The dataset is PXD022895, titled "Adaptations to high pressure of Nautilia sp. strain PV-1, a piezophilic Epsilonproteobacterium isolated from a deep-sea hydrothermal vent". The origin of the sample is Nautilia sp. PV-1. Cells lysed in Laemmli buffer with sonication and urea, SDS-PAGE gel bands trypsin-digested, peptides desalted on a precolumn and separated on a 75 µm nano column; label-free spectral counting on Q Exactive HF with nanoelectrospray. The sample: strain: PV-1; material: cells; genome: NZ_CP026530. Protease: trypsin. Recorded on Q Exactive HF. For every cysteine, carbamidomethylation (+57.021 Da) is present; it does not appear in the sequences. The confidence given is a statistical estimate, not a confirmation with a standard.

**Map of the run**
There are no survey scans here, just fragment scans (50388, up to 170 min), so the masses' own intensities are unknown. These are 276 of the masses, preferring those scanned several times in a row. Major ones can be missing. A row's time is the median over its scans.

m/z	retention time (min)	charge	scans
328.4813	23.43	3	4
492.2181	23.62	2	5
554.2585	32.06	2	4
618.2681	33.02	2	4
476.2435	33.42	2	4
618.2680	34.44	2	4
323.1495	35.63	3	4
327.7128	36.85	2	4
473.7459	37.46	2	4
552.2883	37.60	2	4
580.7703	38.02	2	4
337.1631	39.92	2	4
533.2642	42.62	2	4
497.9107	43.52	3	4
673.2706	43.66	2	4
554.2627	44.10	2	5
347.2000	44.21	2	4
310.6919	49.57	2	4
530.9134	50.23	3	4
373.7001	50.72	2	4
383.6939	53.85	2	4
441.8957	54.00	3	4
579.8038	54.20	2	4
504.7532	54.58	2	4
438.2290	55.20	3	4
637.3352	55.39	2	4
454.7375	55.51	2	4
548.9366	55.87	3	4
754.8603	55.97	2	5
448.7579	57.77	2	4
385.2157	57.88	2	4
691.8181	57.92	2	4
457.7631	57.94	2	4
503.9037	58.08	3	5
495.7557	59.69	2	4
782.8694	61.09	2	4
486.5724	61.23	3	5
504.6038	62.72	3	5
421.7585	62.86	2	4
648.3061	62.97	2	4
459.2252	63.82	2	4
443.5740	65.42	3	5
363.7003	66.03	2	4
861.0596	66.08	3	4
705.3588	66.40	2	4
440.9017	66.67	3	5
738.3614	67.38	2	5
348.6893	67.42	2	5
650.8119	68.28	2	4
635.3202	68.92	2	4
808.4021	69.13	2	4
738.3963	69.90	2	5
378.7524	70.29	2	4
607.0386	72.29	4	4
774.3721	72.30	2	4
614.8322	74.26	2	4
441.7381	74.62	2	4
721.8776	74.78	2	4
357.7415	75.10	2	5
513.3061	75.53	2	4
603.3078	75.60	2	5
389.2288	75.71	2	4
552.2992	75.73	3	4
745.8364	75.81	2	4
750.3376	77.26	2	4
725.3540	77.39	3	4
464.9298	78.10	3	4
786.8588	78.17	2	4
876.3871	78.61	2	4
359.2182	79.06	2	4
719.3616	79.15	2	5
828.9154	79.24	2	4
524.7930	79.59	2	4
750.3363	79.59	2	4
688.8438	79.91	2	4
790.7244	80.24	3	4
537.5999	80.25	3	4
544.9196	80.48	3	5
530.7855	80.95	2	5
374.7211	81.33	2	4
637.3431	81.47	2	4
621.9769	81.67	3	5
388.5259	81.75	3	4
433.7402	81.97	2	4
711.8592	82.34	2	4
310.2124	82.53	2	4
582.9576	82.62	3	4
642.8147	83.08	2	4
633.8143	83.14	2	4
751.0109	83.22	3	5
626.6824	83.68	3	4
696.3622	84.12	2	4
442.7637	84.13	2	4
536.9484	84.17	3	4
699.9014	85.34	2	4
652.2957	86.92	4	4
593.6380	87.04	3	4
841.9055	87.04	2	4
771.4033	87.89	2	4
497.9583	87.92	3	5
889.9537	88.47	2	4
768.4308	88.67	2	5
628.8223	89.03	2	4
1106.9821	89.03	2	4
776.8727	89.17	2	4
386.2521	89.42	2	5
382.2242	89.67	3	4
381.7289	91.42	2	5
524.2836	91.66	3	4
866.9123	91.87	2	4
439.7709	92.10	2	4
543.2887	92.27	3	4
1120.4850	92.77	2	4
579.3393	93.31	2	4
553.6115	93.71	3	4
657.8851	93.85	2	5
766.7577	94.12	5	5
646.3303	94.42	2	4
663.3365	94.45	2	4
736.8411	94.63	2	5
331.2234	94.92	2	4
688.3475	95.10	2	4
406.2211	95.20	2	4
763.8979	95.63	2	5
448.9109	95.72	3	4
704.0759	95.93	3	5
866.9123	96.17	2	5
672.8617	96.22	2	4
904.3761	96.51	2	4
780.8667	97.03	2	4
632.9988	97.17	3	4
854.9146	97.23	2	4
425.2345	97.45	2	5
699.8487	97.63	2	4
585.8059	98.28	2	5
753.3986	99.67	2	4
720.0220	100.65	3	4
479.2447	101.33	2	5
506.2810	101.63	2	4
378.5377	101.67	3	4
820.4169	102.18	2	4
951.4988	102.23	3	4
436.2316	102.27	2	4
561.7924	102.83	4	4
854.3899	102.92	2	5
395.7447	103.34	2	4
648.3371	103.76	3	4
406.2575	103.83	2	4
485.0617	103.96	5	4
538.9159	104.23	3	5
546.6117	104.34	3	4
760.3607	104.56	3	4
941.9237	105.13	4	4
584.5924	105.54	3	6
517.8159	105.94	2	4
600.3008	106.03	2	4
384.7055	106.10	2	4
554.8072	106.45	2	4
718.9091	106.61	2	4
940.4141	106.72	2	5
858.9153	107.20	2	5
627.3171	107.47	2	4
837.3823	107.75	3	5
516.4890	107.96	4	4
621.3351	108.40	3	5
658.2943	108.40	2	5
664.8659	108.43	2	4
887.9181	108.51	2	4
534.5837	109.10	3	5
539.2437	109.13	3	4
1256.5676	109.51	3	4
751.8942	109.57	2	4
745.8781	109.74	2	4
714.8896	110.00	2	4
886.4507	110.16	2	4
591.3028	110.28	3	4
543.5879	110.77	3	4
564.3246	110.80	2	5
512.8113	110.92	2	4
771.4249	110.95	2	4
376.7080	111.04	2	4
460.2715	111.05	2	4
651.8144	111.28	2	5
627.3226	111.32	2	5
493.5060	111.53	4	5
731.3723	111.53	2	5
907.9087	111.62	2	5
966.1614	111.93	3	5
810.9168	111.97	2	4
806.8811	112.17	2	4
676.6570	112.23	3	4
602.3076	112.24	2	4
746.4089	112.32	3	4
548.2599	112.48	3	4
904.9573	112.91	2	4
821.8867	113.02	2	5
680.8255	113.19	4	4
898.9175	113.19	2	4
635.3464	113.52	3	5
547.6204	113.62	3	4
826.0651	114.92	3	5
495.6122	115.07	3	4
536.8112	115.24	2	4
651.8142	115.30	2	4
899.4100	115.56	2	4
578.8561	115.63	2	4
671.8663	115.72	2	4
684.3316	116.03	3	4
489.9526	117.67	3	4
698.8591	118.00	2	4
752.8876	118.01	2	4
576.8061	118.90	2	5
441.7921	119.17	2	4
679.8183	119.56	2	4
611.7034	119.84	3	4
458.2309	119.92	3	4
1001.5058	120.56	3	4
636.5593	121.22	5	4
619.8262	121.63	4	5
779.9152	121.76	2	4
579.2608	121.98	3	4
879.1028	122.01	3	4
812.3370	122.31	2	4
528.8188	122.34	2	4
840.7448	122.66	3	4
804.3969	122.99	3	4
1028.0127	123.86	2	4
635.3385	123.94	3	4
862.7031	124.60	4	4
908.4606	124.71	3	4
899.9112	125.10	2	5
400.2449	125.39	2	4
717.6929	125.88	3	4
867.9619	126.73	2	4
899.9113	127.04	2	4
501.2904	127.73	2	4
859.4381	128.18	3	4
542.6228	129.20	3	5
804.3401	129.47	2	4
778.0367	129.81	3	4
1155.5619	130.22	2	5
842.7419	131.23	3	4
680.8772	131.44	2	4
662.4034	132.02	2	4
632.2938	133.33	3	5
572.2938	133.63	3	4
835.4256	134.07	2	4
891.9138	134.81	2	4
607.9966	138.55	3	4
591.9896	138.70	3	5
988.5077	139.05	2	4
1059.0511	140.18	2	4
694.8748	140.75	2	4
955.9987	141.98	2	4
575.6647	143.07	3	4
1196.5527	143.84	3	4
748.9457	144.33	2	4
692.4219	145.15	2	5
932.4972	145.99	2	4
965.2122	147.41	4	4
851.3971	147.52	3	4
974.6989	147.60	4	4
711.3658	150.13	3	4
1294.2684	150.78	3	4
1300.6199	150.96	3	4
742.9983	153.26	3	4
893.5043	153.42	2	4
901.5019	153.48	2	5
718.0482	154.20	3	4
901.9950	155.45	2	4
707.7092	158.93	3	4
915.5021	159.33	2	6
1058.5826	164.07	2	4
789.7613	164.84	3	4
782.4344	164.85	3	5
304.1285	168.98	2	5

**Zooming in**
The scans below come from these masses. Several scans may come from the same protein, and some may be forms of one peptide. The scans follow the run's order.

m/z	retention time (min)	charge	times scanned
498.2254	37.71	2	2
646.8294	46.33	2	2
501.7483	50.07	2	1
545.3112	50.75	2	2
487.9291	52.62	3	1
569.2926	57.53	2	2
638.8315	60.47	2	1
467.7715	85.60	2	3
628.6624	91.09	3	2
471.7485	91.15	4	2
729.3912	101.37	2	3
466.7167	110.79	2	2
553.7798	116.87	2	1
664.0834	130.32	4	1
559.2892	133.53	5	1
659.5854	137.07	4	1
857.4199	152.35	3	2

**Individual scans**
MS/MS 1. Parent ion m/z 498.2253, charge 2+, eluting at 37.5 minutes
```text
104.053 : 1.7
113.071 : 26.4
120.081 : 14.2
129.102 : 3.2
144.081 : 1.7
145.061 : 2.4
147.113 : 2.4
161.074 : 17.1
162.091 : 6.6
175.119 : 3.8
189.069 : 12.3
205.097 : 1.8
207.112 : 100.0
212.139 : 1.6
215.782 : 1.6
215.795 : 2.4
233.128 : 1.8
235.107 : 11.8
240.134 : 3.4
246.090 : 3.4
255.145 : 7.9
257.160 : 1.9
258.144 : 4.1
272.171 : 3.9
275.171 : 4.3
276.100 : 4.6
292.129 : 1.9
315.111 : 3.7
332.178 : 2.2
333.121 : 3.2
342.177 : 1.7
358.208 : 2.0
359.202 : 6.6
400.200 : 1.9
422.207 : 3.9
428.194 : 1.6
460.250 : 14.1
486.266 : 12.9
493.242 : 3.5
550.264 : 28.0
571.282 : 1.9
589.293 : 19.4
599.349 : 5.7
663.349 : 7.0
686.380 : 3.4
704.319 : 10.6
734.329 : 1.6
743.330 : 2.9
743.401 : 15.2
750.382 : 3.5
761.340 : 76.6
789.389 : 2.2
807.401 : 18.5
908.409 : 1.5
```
First choice: SFGDETSPR [0.99]
Protein: glutamate synthase (NADPH) (NAMH_1569, B9L6G9, Nautilia profundicola)
Peaks accounted for: 207.112 a2 | 761.340 y7 | 589.293 y5 | 120.081 imm(F) | 460.250 y4 | 235.107 b2 | 704.319 y6 | 255.145 y2-NH3 | 359.202 y3 | 272.171 y2 | 175.119 y1 | 743.330 y7-H2O | 571.282 y5-H2O | 292.129 b3 | 205.097 int FG | 342.177 y3-NH3 | 908.409 y8
Likely also present: GMGSIGAM(ox)QK/2 at m/z 498.24, with 147.113 y1 | 189.069 b2 | 246.090 b3 | 275.171 y2 | 333.121 b4 | 422.207 y3 | 493.242 y4 | 550.264 y5 | 663.349 y6 | 750.382 y7 | 807.401 y8

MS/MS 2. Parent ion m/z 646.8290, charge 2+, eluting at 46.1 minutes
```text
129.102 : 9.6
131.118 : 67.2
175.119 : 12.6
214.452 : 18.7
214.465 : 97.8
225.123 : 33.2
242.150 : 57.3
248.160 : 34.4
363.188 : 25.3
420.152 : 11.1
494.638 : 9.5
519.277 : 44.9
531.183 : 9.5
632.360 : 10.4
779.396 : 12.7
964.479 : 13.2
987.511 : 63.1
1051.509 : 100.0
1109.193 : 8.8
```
First choice: LQSGQM(ox)IGVDTK [0.99]
Protein: glutamate synthase (NADPH) (NAMH_1569, B9L6G9, Nautilia profundicola)
Peaks accounted for: 1051.509 y10 | 987.511 y10-CH4SO | 242.150 b2 | 519.277 y5 | 248.160 y2 | 225.123 b2-NH3 | 363.188 y3 | 964.479 y9 | 779.396 y7 | 420.152 int SGQM(ox) | 632.360 y6 | 129.102 y1-H2O

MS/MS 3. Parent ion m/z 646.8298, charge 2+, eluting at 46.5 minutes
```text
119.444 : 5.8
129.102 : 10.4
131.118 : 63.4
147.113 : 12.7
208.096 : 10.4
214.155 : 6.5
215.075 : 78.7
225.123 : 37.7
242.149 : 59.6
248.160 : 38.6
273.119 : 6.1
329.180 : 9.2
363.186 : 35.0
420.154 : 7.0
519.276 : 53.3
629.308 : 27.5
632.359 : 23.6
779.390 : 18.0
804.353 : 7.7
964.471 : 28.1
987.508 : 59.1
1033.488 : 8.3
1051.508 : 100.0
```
Same precursor as scan 2 and at about the same time. Recurring here: scan 2's b2, y2, y3, y5, y6, y7, y9 and y10.
First choice: LQSGQM(ox)IGVDTK [0.99]
Protein: glutamate synthase (NADPH) (NAMH_1569, B9L6G9, Nautilia profundicola)
Peaks accounted for: 1051.508 y10 | 242.149 b2 | 987.508 y10-CH4SO | 519.276 y5 | 248.160 y2 | 225.123 b2-NH3 | 363.186 y3 | 964.471 y9 | 632.359 y6 | 779.390 y7 | 147.113 y1 | 129.102 y1-H2O | 329.180 b3 | 1033.488 y10-H2O | 420.154 int SGQM(ox) | 214.155 a2 | 273.119 int QSG

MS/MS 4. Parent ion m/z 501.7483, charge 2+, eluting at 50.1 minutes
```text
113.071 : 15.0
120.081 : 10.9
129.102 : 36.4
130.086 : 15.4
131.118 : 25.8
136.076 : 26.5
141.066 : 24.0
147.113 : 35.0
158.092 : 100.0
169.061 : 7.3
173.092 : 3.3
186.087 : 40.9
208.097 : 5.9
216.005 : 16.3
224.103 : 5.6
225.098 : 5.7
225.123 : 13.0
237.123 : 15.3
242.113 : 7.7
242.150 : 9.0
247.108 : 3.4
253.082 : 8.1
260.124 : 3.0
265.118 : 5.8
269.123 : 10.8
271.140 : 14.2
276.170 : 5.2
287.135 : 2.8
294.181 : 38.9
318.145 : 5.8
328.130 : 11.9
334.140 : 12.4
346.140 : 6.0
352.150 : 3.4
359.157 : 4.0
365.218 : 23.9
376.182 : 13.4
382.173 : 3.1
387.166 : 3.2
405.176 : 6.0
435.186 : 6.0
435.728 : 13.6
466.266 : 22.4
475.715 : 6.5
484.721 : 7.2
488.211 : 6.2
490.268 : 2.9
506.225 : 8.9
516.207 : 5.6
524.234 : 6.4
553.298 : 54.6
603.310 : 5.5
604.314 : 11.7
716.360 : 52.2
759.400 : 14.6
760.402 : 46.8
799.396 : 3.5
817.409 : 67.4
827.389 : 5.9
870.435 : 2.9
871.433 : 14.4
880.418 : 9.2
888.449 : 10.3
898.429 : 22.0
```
First choice: NATYSTAFK [0.99]
Protein: glutamate synthase (NADPH) (NAMH_1569, B9L6G9, Nautilia profundicola)
Peaks accounted for: 158.092 a2 | 817.409 y7 | 553.298 y5 | 716.360 y6 | 186.087 b2 | 294.181 y2 | 129.102 y1-H2O | 147.113 y1 | 136.076 imm(Y) | 365.218 y3 | 466.266 y4 | 130.086 y1-NH3 | 237.123 int TY-CO | 225.123 y4-NH3++ | 334.140 int TYS-H2O | 120.081 imm(F) | 269.123 b3-H2O | 888.449 y8 | 242.113 int STA-H2O | 169.061 b2-NH3 | 265.118 int TY | 276.170 y2-H2O | 799.396 y7-H2O | 352.150 int TYS | 247.108 int TY-H2O | 173.092 int AT | 260.124 int STA | 870.435 y8-H2O | 287.135 b3

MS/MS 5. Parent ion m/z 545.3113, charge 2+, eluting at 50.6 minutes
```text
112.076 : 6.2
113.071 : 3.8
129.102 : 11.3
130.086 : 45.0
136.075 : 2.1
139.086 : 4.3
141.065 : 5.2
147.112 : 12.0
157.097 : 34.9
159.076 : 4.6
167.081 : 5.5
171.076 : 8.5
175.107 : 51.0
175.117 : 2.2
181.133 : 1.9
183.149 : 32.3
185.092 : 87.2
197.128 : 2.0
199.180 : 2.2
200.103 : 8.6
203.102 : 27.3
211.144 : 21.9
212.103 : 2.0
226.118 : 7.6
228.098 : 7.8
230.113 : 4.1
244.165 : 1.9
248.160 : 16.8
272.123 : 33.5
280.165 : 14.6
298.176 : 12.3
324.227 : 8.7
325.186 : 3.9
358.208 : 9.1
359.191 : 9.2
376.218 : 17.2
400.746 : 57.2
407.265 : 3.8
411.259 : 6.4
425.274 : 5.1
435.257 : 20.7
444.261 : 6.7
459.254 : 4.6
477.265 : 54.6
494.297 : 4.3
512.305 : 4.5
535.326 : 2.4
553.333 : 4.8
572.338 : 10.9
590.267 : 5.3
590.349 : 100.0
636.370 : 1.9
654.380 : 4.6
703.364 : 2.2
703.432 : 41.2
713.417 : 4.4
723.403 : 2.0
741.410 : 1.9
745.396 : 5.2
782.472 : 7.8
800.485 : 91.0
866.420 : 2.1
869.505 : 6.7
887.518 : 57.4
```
First choice: TTSPILTQTK [0.99]
Protein: glutamate synthase (NADPH) (NAMH_1569, B9L6G9, Nautilia profundicola)
Peaks accounted for: 590.349 y5 | 800.485 y7 | 185.092 b2-H2O | 887.518 y8 | 400.746 y7++ | 477.265 y4 | 175.107 a2 | 130.086 y1-NH3 | 703.432 y6 | 272.123 b3-H2O | 183.149 int PI-CO | 203.102 b2 | 211.144 int PI | 435.257 y8-H2O++ | 376.218 y3 | 248.160 y2 | 280.165 int SPI-H2O | 298.176 int SPI | 147.112 y1 | 129.102 y1-H2O | 572.338 y5-H2O | 359.191 y3-NH3 | 358.208 y3-H2O | 324.227 int PIL | 782.472 y7-H2O | 869.505 y8-H2O | 444.261 y8++ | 411.259 int SPIL | 425.274 int PILT | 553.333 int PILTQ | 459.254 y4-H2O | 654.380 int PILTQT | 230.113 int TQ | 212.103 int TQ-H2O

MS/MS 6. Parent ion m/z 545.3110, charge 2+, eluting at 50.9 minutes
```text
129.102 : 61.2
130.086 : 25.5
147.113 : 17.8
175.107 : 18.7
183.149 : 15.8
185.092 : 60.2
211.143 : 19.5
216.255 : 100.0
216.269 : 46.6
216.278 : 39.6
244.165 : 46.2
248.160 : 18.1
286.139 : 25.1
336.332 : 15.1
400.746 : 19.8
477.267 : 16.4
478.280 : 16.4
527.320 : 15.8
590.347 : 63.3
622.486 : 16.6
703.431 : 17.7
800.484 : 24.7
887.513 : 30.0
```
Same precursor as scan 5 and at about the same time. Recurring here: that scan's y1, y2, y4, y5, y6, y7, y7++ and y8.
First choice: TTSPILTQTK [0.99]
Protein: glutamate synthase (NADPH) (NAMH_1569, B9L6G9, Nautilia profundicola)
Peaks accounted for: 590.347 y5 | 129.102 y1-H2O | 185.092 b2-H2O | 887.513 y8 | 130.086 y1-NH3 | 286.139 int TSP | 800.484 y7 | 400.746 y7++ | 211.143 int PI | 175.107 a2 | 248.160 y2 | 147.113 y1 | 703.431 y6 | 477.267 y4 | 183.149 int PI-CO

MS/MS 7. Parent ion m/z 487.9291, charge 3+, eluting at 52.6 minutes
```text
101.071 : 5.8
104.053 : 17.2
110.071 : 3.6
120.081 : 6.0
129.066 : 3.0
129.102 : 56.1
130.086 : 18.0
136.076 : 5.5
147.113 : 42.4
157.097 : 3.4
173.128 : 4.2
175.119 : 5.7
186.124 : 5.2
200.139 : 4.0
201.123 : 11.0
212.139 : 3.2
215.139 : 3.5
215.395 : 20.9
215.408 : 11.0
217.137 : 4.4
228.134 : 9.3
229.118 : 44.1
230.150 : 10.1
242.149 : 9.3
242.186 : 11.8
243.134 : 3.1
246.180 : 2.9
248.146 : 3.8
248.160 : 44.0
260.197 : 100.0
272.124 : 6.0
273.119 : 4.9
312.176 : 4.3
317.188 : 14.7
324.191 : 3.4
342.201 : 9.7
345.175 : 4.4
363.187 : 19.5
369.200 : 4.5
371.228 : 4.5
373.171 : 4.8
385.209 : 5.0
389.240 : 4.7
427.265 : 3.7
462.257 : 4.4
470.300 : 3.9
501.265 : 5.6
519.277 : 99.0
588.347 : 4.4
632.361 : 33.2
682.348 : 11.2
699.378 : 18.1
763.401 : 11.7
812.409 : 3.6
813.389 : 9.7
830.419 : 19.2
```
Against scan 3, the neutral mass is about 169.12 Da heavier. The peaks in common include that scan's y1, y2, y3, y5 and y6.
First choice: GKLQSGQMIGVDTK [0.99]
Protein: glutamate synthase (NADPH) (NAMH_1569, B9L6G9, Nautilia profundicola)
Peaks accounted for: 519.277 y5 | 129.102 y1-H2O | 248.160 y2 | 147.113 y1 | 632.361 y6 | 363.187 y3 | 830.419 b8 | 699.378 b7 | 130.086 y1-NH3 | 104.053 imm(M) | 242.186 int KL | 763.401 y7 | 682.348 b7-NH3 | 230.150 y2-H2O | 813.389 b8-NH3 | 242.149 int LQ | 272.124 int GVD | 101.071 imm(Q) | 501.265 y5-H2O | 186.124 b2 | 385.209 int IGVD | 273.119 int QSG | 373.171 int GVDT | 462.257 y4 | 345.175 y3-H2O | 427.265 b4 | 812.409 b8-H2O | 157.097 int GV

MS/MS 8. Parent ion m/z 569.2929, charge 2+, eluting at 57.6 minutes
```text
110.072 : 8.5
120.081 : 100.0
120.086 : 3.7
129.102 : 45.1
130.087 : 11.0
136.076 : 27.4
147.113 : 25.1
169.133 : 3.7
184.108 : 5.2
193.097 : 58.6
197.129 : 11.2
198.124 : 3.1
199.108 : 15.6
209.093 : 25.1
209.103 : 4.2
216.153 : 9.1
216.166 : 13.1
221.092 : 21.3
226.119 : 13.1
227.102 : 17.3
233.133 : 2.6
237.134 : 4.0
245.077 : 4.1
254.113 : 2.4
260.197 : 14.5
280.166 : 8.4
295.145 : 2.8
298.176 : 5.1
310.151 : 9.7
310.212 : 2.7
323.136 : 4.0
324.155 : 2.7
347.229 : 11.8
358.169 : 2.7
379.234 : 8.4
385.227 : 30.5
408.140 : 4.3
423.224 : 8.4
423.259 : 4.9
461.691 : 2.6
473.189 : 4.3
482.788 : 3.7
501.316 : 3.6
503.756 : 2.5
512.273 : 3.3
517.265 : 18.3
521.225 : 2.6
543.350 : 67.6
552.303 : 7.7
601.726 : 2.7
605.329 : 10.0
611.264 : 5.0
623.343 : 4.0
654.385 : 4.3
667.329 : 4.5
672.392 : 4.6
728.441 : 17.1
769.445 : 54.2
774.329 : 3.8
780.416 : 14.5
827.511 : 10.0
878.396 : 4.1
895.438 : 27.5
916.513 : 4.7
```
First choice: NKDIDEYLK [0.99]
Protein: glutamate synthase (NADPH) (NAMH_1569, B9L6G9, Nautilia profundicola)
Peaks accounted for: 129.102 y1-H2O | 895.438 y7 | 136.076 imm(Y) | 147.113 y1 | 260.197 y2 | 780.416 y6 | 226.119 b2-NH3 | 130.087 y1-NH3 | 552.303 y4 | 423.259 y3 | 667.329 y5 | 878.396 b7 | 512.273 y8++ | 358.169 b3 | 503.756 y8-NH3++

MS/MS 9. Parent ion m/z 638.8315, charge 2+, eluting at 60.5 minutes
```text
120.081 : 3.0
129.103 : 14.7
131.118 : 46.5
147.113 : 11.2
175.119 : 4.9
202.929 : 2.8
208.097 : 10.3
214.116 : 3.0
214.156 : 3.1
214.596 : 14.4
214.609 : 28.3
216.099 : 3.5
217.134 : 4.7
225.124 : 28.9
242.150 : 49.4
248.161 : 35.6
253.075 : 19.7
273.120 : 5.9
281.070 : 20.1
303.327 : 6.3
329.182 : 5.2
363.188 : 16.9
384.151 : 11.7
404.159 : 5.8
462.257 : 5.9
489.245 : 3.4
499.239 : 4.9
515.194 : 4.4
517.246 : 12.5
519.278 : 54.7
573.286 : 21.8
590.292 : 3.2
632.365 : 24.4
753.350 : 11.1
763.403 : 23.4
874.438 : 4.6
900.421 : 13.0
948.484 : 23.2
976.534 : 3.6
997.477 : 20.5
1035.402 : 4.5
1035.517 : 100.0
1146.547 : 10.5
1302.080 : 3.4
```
Compared with scan 2, the neutral mass is about 15.99 Da lighter. Shared peaks include that scan's b2, y2, y3, y5 and y6. Moved by the same mass: scan 2's y7 to 763.403, y9 to 948.484, y10 to 1035.517.
First choice: LQSGQMIGVDTK [0.99]
Protein: glutamate synthase (NADPH) (NAMH_1569, B9L6G9, Nautilia profundicola)
Peaks accounted for: 1035.517 y10 | 519.278 y5 | 242.150 b2 | 248.161 y2 | 225.124 b2-NH3 | 632.365 y6 | 763.403 y7 | 948.484 y9 | 573.286 y11-H2O++ | 363.188 y3 | 129.103 y1-H2O | 147.113 y1 | 1146.547 y11-NH3 | 462.257 y4 | 273.120 int QSG | 404.159 int SGQM | 329.182 b3 | 874.438 y8-NH3 | 216.099 int QS | 214.156 a2

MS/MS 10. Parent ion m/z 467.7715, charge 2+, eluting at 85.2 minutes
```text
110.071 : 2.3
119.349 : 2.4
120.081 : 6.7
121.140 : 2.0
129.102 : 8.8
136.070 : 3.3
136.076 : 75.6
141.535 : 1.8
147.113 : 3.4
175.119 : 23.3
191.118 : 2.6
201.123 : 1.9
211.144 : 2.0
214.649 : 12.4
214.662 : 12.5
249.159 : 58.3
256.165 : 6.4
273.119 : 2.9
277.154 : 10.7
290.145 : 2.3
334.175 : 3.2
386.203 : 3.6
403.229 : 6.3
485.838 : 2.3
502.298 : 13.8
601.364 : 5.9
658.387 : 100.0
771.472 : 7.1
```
First choice: YIGVVLDR [0.99]
Protein: glutamate synthase (NADPH) (NAMH_1569, B9L6G9, Nautilia profundicola)
Peaks accounted for: 658.387 y6 | 136.076 imm(Y) | 249.159 a2 | 175.119 y1 | 502.298 y4 | 277.154 b2 | 771.472 y7 | 256.165 int GVV | 403.229 y3 | 601.364 y5 | 386.203 y3-NH3 | 334.175 b3 | 273.119 y2-NH3 | 290.145 y2

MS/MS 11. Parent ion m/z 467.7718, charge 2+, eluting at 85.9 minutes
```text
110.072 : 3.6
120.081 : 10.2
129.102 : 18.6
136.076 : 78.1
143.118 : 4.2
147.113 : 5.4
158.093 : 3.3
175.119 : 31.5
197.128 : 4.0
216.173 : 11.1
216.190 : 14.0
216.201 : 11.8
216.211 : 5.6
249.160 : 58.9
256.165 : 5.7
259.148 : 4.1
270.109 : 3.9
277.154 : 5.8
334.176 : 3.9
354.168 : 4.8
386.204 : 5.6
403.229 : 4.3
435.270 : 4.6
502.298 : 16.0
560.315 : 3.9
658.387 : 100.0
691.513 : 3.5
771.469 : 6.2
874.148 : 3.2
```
The same precursor as scan 10. The peaks in common include scan 10's b2, b3, y1, y3, y4, y6 and y7.
First choice: YIGVVLDR [0.99]
Protein: glutamate synthase (NADPH) (NAMH_1569, B9L6G9, Nautilia profundicola)
Peaks accounted for: 658.387 y6 | 136.076 imm(Y) | 249.160 a2 | 175.119 y1 | 502.298 y4 | 771.469 y7 | 277.154 b2 | 256.165 int GVV | 386.204 y3-NH3 | 403.229 y3 | 334.176 b3 | 158.093 y1-NH3

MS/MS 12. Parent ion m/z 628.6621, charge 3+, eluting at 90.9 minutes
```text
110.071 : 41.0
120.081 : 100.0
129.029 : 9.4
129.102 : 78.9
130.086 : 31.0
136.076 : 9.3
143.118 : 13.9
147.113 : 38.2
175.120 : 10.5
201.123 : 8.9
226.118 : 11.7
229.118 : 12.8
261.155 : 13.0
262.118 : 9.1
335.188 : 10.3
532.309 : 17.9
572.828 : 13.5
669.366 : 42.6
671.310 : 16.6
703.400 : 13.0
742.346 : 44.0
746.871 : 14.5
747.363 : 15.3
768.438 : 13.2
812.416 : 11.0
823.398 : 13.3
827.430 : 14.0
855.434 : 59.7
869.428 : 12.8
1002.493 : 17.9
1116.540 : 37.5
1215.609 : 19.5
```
First choice: GLNRDDALFNVHSALNK [0.99]
Protein: glutamate synthase (NADPH) (NAMH_1569, B9L6G9, Nautilia profundicola)
Peaks accounted for: 120.081 imm(F) | 129.102 y1-H2O | 855.434 b8 | 742.346 b7 | 669.366 y6 | 110.071 imm(H) | 147.113 y1 | 1116.540 b10 | 130.086 y1-NH3 | 1215.609 b11 | 1002.493 b9 | 532.309 y5 | 671.310 b6 | 747.363 b14-NH3++ | 746.871 b14-H2O++ | 143.118 a2 | 768.438 y7 | 261.155 y2 | 869.428 b16++ | 812.416 b15++ | 335.188 y6++ | 262.118 int FN

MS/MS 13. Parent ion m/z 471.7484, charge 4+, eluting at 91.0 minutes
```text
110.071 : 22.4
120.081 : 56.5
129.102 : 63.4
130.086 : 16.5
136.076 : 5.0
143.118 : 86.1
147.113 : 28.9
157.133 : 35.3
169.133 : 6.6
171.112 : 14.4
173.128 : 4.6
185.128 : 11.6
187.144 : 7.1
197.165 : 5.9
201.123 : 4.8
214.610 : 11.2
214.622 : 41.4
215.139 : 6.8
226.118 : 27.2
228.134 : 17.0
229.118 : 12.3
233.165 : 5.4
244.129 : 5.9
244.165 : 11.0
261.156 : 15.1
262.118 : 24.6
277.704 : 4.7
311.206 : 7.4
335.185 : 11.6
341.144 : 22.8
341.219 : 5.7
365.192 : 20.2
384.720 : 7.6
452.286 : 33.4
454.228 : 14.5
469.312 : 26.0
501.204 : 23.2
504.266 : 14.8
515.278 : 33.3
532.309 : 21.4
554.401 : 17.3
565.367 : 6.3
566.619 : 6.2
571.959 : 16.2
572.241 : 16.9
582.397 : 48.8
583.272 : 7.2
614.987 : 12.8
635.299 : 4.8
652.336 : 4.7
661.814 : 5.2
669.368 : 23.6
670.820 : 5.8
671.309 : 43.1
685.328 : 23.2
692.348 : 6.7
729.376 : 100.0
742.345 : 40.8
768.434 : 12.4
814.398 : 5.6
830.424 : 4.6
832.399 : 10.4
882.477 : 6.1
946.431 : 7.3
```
The same neutral mass as scan 12, at another charge and at about the same time. Shared peaks include scan 12's b6, b7, y1, y2, y5, y6, y6++ and y7.
First choice: GLNRDDALFNVHSALNK [0.99]
Protein: glutamate synthase (NADPH) (NAMH_1569, B9L6G9, Nautilia profundicola)
Peaks accounted for: 143.118 a2 | 129.102 y1-H2O | 120.081 imm(F) | 671.309 b6 | 742.345 b7 | 515.278 y9++ | 147.113 y1 | 669.368 y6 | 501.204 int NRDD | 110.071 imm(H) | 532.309 y5 | 130.086 y1-NH3 | 571.959 y15+++ | 261.156 y2 | 171.112 b2 | 768.434 y7 | 335.185 y6++ | 384.720 y7++ | 882.477 y8 | 244.129 y2-NH3 | 652.336 y6-NH3

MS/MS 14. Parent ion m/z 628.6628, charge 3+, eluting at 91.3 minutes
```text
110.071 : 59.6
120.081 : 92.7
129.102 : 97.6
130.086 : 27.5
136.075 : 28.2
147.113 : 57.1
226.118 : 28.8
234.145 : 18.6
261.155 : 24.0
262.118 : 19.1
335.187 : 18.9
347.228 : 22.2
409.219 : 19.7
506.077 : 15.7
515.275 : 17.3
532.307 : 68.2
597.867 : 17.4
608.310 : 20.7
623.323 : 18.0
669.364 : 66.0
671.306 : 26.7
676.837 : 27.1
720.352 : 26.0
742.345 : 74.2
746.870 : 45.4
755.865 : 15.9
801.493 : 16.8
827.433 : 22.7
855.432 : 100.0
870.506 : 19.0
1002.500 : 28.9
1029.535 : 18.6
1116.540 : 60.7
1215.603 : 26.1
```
Same neutral mass as scan 13, in a different charge state and at about the same time. Recurring here: scan 13's b6, b7, y1, y2, y5, y6, y6++ and y9++.
First choice: GLNRDDALFNVHSALNK [0.99]
Protein: glutamate synthase (NADPH) (NAMH_1569, B9L6G9, Nautilia profundicola)
Peaks accounted for: 855.432 b8 | 129.102 y1-H2O | 120.081 imm(F) | 742.345 b7 | 532.307 y5 | 669.364 y6 | 1116.540 b10 | 110.071 imm(H) | 147.113 y1 | 746.870 b14-H2O++ | 1002.500 b9 | 130.086 y1-NH3 | 676.837 b12++ | 671.306 b6 | 1215.603 b11 | 720.352 b13++ | 261.155 y2 | 827.433 a8 | 608.310 b11++ | 409.219 int HSAL | 262.118 int FN | 335.187 y6++ | 1029.535 y9 | 515.275 y9++ | 755.865 b14++

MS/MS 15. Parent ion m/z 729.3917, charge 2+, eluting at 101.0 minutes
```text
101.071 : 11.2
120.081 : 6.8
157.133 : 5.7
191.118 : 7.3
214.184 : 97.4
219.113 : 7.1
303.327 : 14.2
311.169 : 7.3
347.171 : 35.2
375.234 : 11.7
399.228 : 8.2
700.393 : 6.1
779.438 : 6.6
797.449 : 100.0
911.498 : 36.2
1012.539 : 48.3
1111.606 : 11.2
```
First choice: FAQVTNPPIDSLR [0.99]
Protein: glutamate synthase (NADPH) (NAMH_1569, B9L6G9, Nautilia profundicola)
Peaks accounted for: 797.449 y7 | 1012.539 y9 | 911.498 y8 | 347.171 b3 | 375.234 y3 | 101.071 imm(Q) | 1111.606 y10 | 399.228 y7++ | 191.118 a2 | 219.113 b2 | 120.081 imm(F) | 779.438 y7-H2O | 700.393 y6

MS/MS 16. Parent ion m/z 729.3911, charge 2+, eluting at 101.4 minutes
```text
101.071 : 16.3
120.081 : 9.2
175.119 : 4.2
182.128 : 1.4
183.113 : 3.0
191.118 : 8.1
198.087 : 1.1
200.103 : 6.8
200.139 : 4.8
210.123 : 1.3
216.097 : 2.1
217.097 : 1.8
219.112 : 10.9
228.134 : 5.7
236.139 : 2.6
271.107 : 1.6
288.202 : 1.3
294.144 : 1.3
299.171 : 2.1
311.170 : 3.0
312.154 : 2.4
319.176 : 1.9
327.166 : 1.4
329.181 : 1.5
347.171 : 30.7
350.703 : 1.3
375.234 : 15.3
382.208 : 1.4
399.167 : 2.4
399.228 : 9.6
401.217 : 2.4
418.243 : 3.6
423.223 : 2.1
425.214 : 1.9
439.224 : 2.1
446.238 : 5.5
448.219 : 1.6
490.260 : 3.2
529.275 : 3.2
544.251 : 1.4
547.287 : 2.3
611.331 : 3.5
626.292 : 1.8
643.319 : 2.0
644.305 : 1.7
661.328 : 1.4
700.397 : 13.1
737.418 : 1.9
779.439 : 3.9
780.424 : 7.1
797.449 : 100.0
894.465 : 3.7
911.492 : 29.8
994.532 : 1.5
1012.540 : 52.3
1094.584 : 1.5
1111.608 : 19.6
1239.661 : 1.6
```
The same precursor as scan 15 and at about the same time. Shared peaks include that scan's b3, y3, y6, y7, y7++, y8, y9 and y10.
First choice: FAQVTNPPIDSLR [0.99]
Protein: glutamate synthase (NADPH) (NAMH_1569, B9L6G9, Nautilia profundicola)
Peaks accounted for: 797.449 y7 | 1012.540 y9 | 347.171 b3 | 911.492 y8 | 1111.608 y10 | 101.071 imm(Q) | 375.234 y3 | 700.397 y6 | 219.112 b2 | 399.228 y7++ | 120.081 imm(F) | 191.118 a2 | 780.424 y7-NH3 | 200.103 int AQ | 228.134 int QV | 446.238 b4 | 200.139 int QV-CO | 175.119 y1 | 779.439 y7-H2O | 894.465 y8-NH3 | 418.243 a4 | 611.331 y11-H2O++ | 490.260 y4 | 529.275 b5-H2O | 311.170 int QVT-H2O | 547.287 b5 | 216.097 int TN | 299.171 int AQV | 423.223 int PPID | 643.319 b6-H2O | 319.176 a3 | 644.305 b6-NH3 | 1239.661 y11 | 1094.584 y10-NH3 | 329.181 int QVT | 994.532 y9-H2O | 661.328 b6 | 350.703 y6++ | 288.202 y2 | 198.087 int TN-H2O

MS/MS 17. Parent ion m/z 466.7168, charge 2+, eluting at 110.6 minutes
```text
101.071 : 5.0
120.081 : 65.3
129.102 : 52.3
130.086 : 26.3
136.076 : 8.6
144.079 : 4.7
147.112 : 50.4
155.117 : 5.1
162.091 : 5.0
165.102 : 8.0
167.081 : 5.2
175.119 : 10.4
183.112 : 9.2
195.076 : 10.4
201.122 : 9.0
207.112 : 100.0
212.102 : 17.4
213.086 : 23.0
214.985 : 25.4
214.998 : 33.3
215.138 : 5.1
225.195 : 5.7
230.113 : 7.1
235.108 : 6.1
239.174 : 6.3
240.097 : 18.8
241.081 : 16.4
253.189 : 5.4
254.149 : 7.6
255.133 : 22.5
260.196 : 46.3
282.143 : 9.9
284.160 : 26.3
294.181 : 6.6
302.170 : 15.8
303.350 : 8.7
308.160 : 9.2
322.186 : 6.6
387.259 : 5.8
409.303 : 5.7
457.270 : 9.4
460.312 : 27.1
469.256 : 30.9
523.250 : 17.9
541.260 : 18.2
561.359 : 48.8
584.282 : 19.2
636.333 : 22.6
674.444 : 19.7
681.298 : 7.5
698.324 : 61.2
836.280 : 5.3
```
First choice: SFNDFFR [0.98]
Protein: glutamate synthase (NADPH) (NAMH_1569, B9L6G9, Nautilia profundicola)
Peaks accounted for: 207.112 a2 | 120.081 imm(F) | 698.324 y5 | 469.256 y3 | 584.282 y4 | 175.119 y1 | 681.298 y5-NH3 | 322.186 y2 | 235.108 b2

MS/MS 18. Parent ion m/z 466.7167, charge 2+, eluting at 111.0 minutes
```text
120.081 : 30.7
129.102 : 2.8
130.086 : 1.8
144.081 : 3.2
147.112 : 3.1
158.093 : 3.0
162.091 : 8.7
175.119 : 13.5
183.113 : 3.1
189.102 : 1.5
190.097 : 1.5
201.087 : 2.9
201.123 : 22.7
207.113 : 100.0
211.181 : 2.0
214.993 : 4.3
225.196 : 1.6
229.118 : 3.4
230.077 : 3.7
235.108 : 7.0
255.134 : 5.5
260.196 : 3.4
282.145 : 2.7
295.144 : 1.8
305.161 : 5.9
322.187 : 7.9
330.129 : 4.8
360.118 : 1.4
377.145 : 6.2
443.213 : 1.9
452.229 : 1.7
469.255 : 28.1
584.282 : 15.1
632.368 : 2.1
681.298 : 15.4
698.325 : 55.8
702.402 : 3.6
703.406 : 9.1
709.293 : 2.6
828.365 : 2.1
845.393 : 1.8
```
Same precursor as scan 17 and at about the same time. The peaks in common include that scan's b2, y1, y2, y3, y4 and y5.
First choice: SFNDFFR [0.99]
Protein: glutamate synthase (NADPH) (NAMH_1569, B9L6G9, Nautilia profundicola)
Peaks accounted for: 207.113 a2 | 698.325 y5 | 120.081 imm(F) | 469.255 y3 | 681.298 y5-NH3 | 584.282 y4 | 175.119 y1 | 322.187 y2 | 235.108 b2 | 377.145 int FND | 305.161 y2-NH3 | 230.077 int ND | 158.093 y1-NH3 | 828.365 y6-NH3 | 295.144 int FF | 845.393 y6 | 452.229 y3-NH3

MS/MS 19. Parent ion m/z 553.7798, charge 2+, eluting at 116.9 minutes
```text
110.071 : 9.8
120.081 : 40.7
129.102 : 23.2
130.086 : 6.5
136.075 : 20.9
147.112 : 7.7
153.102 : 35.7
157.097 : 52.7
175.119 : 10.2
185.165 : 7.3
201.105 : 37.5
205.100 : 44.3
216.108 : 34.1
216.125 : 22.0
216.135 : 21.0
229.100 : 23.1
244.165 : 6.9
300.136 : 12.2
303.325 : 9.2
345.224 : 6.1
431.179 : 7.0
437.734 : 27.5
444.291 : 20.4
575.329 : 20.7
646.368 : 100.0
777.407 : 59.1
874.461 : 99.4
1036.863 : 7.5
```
First choice: TMPMAMVIGR [0.99]
Protein: glutamate synthase (NADPH) (NAMH_1569, B9L6G9, Nautilia profundicola)
Peaks accounted for: 646.368 y6 | 874.461 y8 | 777.407 y7 | 205.100 a2 | 201.105 int MP-CO | 437.734 y8++ | 229.100 int MP | 575.329 y5 | 444.291 y4 | 300.136 int PMA | 175.119 y1 | 431.179 int MPMA | 345.224 y3

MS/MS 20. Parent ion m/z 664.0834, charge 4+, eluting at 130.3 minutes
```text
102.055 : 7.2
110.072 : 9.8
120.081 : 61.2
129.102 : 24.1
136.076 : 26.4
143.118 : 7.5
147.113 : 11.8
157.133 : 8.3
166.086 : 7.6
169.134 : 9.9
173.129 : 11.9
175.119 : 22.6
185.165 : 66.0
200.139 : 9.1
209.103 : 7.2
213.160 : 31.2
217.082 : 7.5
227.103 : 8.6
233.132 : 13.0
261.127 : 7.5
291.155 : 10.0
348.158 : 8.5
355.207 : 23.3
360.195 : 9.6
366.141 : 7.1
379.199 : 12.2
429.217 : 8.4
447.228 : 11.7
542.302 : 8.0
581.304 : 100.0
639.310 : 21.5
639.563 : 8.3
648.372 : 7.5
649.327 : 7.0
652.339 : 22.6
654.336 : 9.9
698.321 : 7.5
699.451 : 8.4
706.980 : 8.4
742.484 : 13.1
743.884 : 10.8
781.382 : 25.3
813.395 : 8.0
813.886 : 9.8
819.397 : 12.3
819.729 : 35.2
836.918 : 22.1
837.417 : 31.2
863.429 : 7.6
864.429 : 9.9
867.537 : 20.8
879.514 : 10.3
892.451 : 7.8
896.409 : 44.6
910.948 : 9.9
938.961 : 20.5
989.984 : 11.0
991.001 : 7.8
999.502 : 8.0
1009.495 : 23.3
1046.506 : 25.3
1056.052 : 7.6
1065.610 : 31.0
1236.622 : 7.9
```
First choice: IVM(ox)SLNTGFGEIHNILDEAPEHAK at M+2 [0.98]
Protein: glutamate synthase (NADPH) (NAMH_1569, B9L6G9, Nautilia profundicola)
Peaks accounted for: 581.304 y5 | 185.165 a2 | 120.081 imm(F) | 896.409 y8 | 213.160 b2 | 837.417 y15++ isotope | 1046.506 y19++ | 781.382 y7 | 129.102 y1-H2O | 1009.495 y9 | 355.207 y3 | 652.339 y6 | 836.918 y15++ | 938.961 y17++ | 147.113 y1 | 447.228 b4 | 743.884 y13++ | 291.155 y5++ | 110.072 imm(H) | 360.195 b3 | 200.139 y2-H2O | 227.103 int PE | 348.158 int M(ox)SL | 429.217 b4-H2O | 813.395 b15-NH3++ | 542.302 b5-H2O | 1236.622 y11 | 209.103 int HA | 102.055 imm(E)

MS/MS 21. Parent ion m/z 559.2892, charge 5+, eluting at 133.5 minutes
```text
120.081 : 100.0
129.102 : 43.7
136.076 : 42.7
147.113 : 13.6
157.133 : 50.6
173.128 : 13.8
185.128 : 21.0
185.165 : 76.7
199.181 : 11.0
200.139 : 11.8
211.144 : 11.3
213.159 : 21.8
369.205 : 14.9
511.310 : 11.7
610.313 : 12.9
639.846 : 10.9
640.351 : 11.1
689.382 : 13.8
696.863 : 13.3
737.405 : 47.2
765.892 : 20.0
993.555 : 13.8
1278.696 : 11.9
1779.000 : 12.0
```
First choice: IVMSLNTGFGEIHNILDEAPEHAKR at M+1 [0.85]
Protein: glutamate synthase (NADPH) (NAMH_1569, B9L6G9, Nautilia profundicola)
Peaks accounted for: 120.081 imm(F) | 185.165 a2 | 737.405 y6 | 213.159 b2 | 369.205 y6++ | 696.863 y12++ | 610.313 y16+++ | 200.139 int AK | 511.310 y4 | 640.351 y5 | 639.846 y11++

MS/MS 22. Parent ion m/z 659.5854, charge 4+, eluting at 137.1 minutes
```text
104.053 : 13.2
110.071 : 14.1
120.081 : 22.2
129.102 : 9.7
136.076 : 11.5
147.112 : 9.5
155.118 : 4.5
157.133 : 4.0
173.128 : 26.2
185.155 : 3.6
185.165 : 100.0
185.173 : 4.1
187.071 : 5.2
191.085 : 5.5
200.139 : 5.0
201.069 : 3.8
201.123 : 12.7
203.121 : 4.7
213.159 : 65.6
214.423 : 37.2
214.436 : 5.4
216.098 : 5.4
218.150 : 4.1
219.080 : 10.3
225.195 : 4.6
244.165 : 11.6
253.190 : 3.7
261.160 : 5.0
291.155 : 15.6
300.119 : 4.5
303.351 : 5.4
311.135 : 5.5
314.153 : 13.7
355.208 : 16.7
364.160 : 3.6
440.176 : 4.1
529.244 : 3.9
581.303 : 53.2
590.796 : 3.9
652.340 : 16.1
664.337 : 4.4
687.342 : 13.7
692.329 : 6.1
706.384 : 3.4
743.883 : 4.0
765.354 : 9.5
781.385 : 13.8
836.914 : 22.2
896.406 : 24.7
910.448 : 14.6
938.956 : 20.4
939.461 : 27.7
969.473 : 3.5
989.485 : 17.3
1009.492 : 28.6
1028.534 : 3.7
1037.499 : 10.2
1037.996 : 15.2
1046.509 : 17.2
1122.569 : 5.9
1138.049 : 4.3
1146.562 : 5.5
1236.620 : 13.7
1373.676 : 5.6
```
First choice: IVMSLNTGFGEIHNILDEAPEHAK [0.99]
Protein: glutamate synthase (NADPH) (NAMH_1569, B9L6G9, Nautilia profundicola)
Peaks accounted for: 185.165 a2 | 213.159 b2 | 581.303 y5 | 1009.492 y9 | 939.461 y17++ isotope | 896.406 y8 | 120.081 imm(F) | 836.914 y15++ | 938.956 y17++ | 989.485 y18++ | 1046.509 y19++ | 355.208 y3 | 652.340 y6 | 291.155 y5++ | 1037.996 y19-NH3++ | 910.448 y16++ | 110.071 imm(H) | 781.385 y7 | 1236.620 y11 | 687.342 y12++ | 104.053 imm(M) | 201.123 y2-NH3 | 219.080 int MS | 1037.499 y19-H2O++ | 129.102 y1-H2O | 147.112 y1 | 1122.569 y10 | 1373.676 y12 | 1146.562 y21++ | 191.085 int MS-CO | 216.098 int NT | 187.071 int GE | 200.139 y2-H2O | 1138.049 y21-NH3++ | 218.150 y2 | 743.883 y13++ | 201.069 int MS-H2O | 364.160 int PEH

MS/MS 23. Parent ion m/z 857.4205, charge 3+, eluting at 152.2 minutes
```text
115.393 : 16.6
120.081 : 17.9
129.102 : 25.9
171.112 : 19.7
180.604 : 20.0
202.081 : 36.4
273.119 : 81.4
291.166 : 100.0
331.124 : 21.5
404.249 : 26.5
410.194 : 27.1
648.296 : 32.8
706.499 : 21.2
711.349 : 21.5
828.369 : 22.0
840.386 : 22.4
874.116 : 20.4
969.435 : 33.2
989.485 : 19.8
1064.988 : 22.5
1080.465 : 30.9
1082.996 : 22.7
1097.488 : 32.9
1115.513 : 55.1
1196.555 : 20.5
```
First choice: NSALFDIIGLSNEVQEECFIGSK [0.90]
Protein: glutamate synthase (NADPH) (NAMH_1569, B9L6G9, Nautilia profundicola)
Peaks accounted for: 291.166 y3 | 273.119 b3 | 202.081 b2 | 969.435 y8 | 1097.488 y9 | 648.296 b6 | 1080.465 y9-NH3 | 404.249 y4 | 129.102 y1-H2O | 840.386 y7 | 331.124 int SNE | 711.349 y6 | 1196.555 y10 | 171.112 int IG | 120.081 imm(F)

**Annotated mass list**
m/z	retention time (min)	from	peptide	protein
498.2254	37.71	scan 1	SFGDETSPR	glutamate synthase (NADPH) (B9L6G9)
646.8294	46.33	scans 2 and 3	LQSGQM(ox)IGVDTK	glutamate synthase (NADPH) (B9L6G9)
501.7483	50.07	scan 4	NATYSTAFK	glutamate synthase (NADPH) (B9L6G9)
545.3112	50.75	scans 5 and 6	TTSPILTQTK	glutamate synthase (NADPH) (B9L6G9)
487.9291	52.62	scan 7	GKLQSGQMIGVDTK	glutamate synthase (NADPH) (B9L6G9)
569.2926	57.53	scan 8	NKDIDEYLK	glutamate synthase (NADPH) (B9L6G9)
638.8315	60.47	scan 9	LQSGQMIGVDTK	glutamate synthase (NADPH) (B9L6G9)
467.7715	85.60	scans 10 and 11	YIGVVLDR	glutamate synthase (NADPH) (B9L6G9)
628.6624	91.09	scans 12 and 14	GLNRDDALFNVHSALNK	glutamate synthase (NADPH) (B9L6G9)
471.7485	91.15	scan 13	GLNRDDALFNVHSALNK	glutamate synthase (NADPH) (B9L6G9)
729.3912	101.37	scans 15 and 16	FAQVTNPPIDSLR	glutamate synthase (NADPH) (B9L6G9)
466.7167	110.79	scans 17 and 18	SFNDFFR	glutamate synthase (NADPH) (B9L6G9)
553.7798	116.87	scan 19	TMPMAMVIGR	glutamate synthase (NADPH) (B9L6G9)
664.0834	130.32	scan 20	IVM(ox)SLNTGFGEIHNILDEAPEHAK at M+2	glutamate synthase (NADPH) (B9L6G9)
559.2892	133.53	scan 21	IVMSLNTGFGEIHNILDEAPEHAKR at M+1	glutamate synthase (NADPH) (B9L6G9)
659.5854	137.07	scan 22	IVMSLNTGFGEIHNILDEAPEHAK	glutamate synthase (NADPH) (B9L6G9)
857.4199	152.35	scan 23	NSALFDIIGLSNEVQEECFIGSK	glutamate synthase (NADPH) (B9L6G9)

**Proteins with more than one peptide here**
- Scans 1, 2, 3, 4, 5, 6, 7, 8, 9, 10, 11, 12, 13, 14, 15, 16, 17, 18, 19, 20, 21, 22 and 23: 14 peptides of glutamate synthase (NADPH) (NAMH_1569, B9L6G9, Nautilia profundicola). These scans cover residues 341-348, 384-397, 404-412, 495-501, 504-516, 519-543, 546-555, 561-569, 576-584, 622-631, 688-704 and 723-745 of its 1458 residues.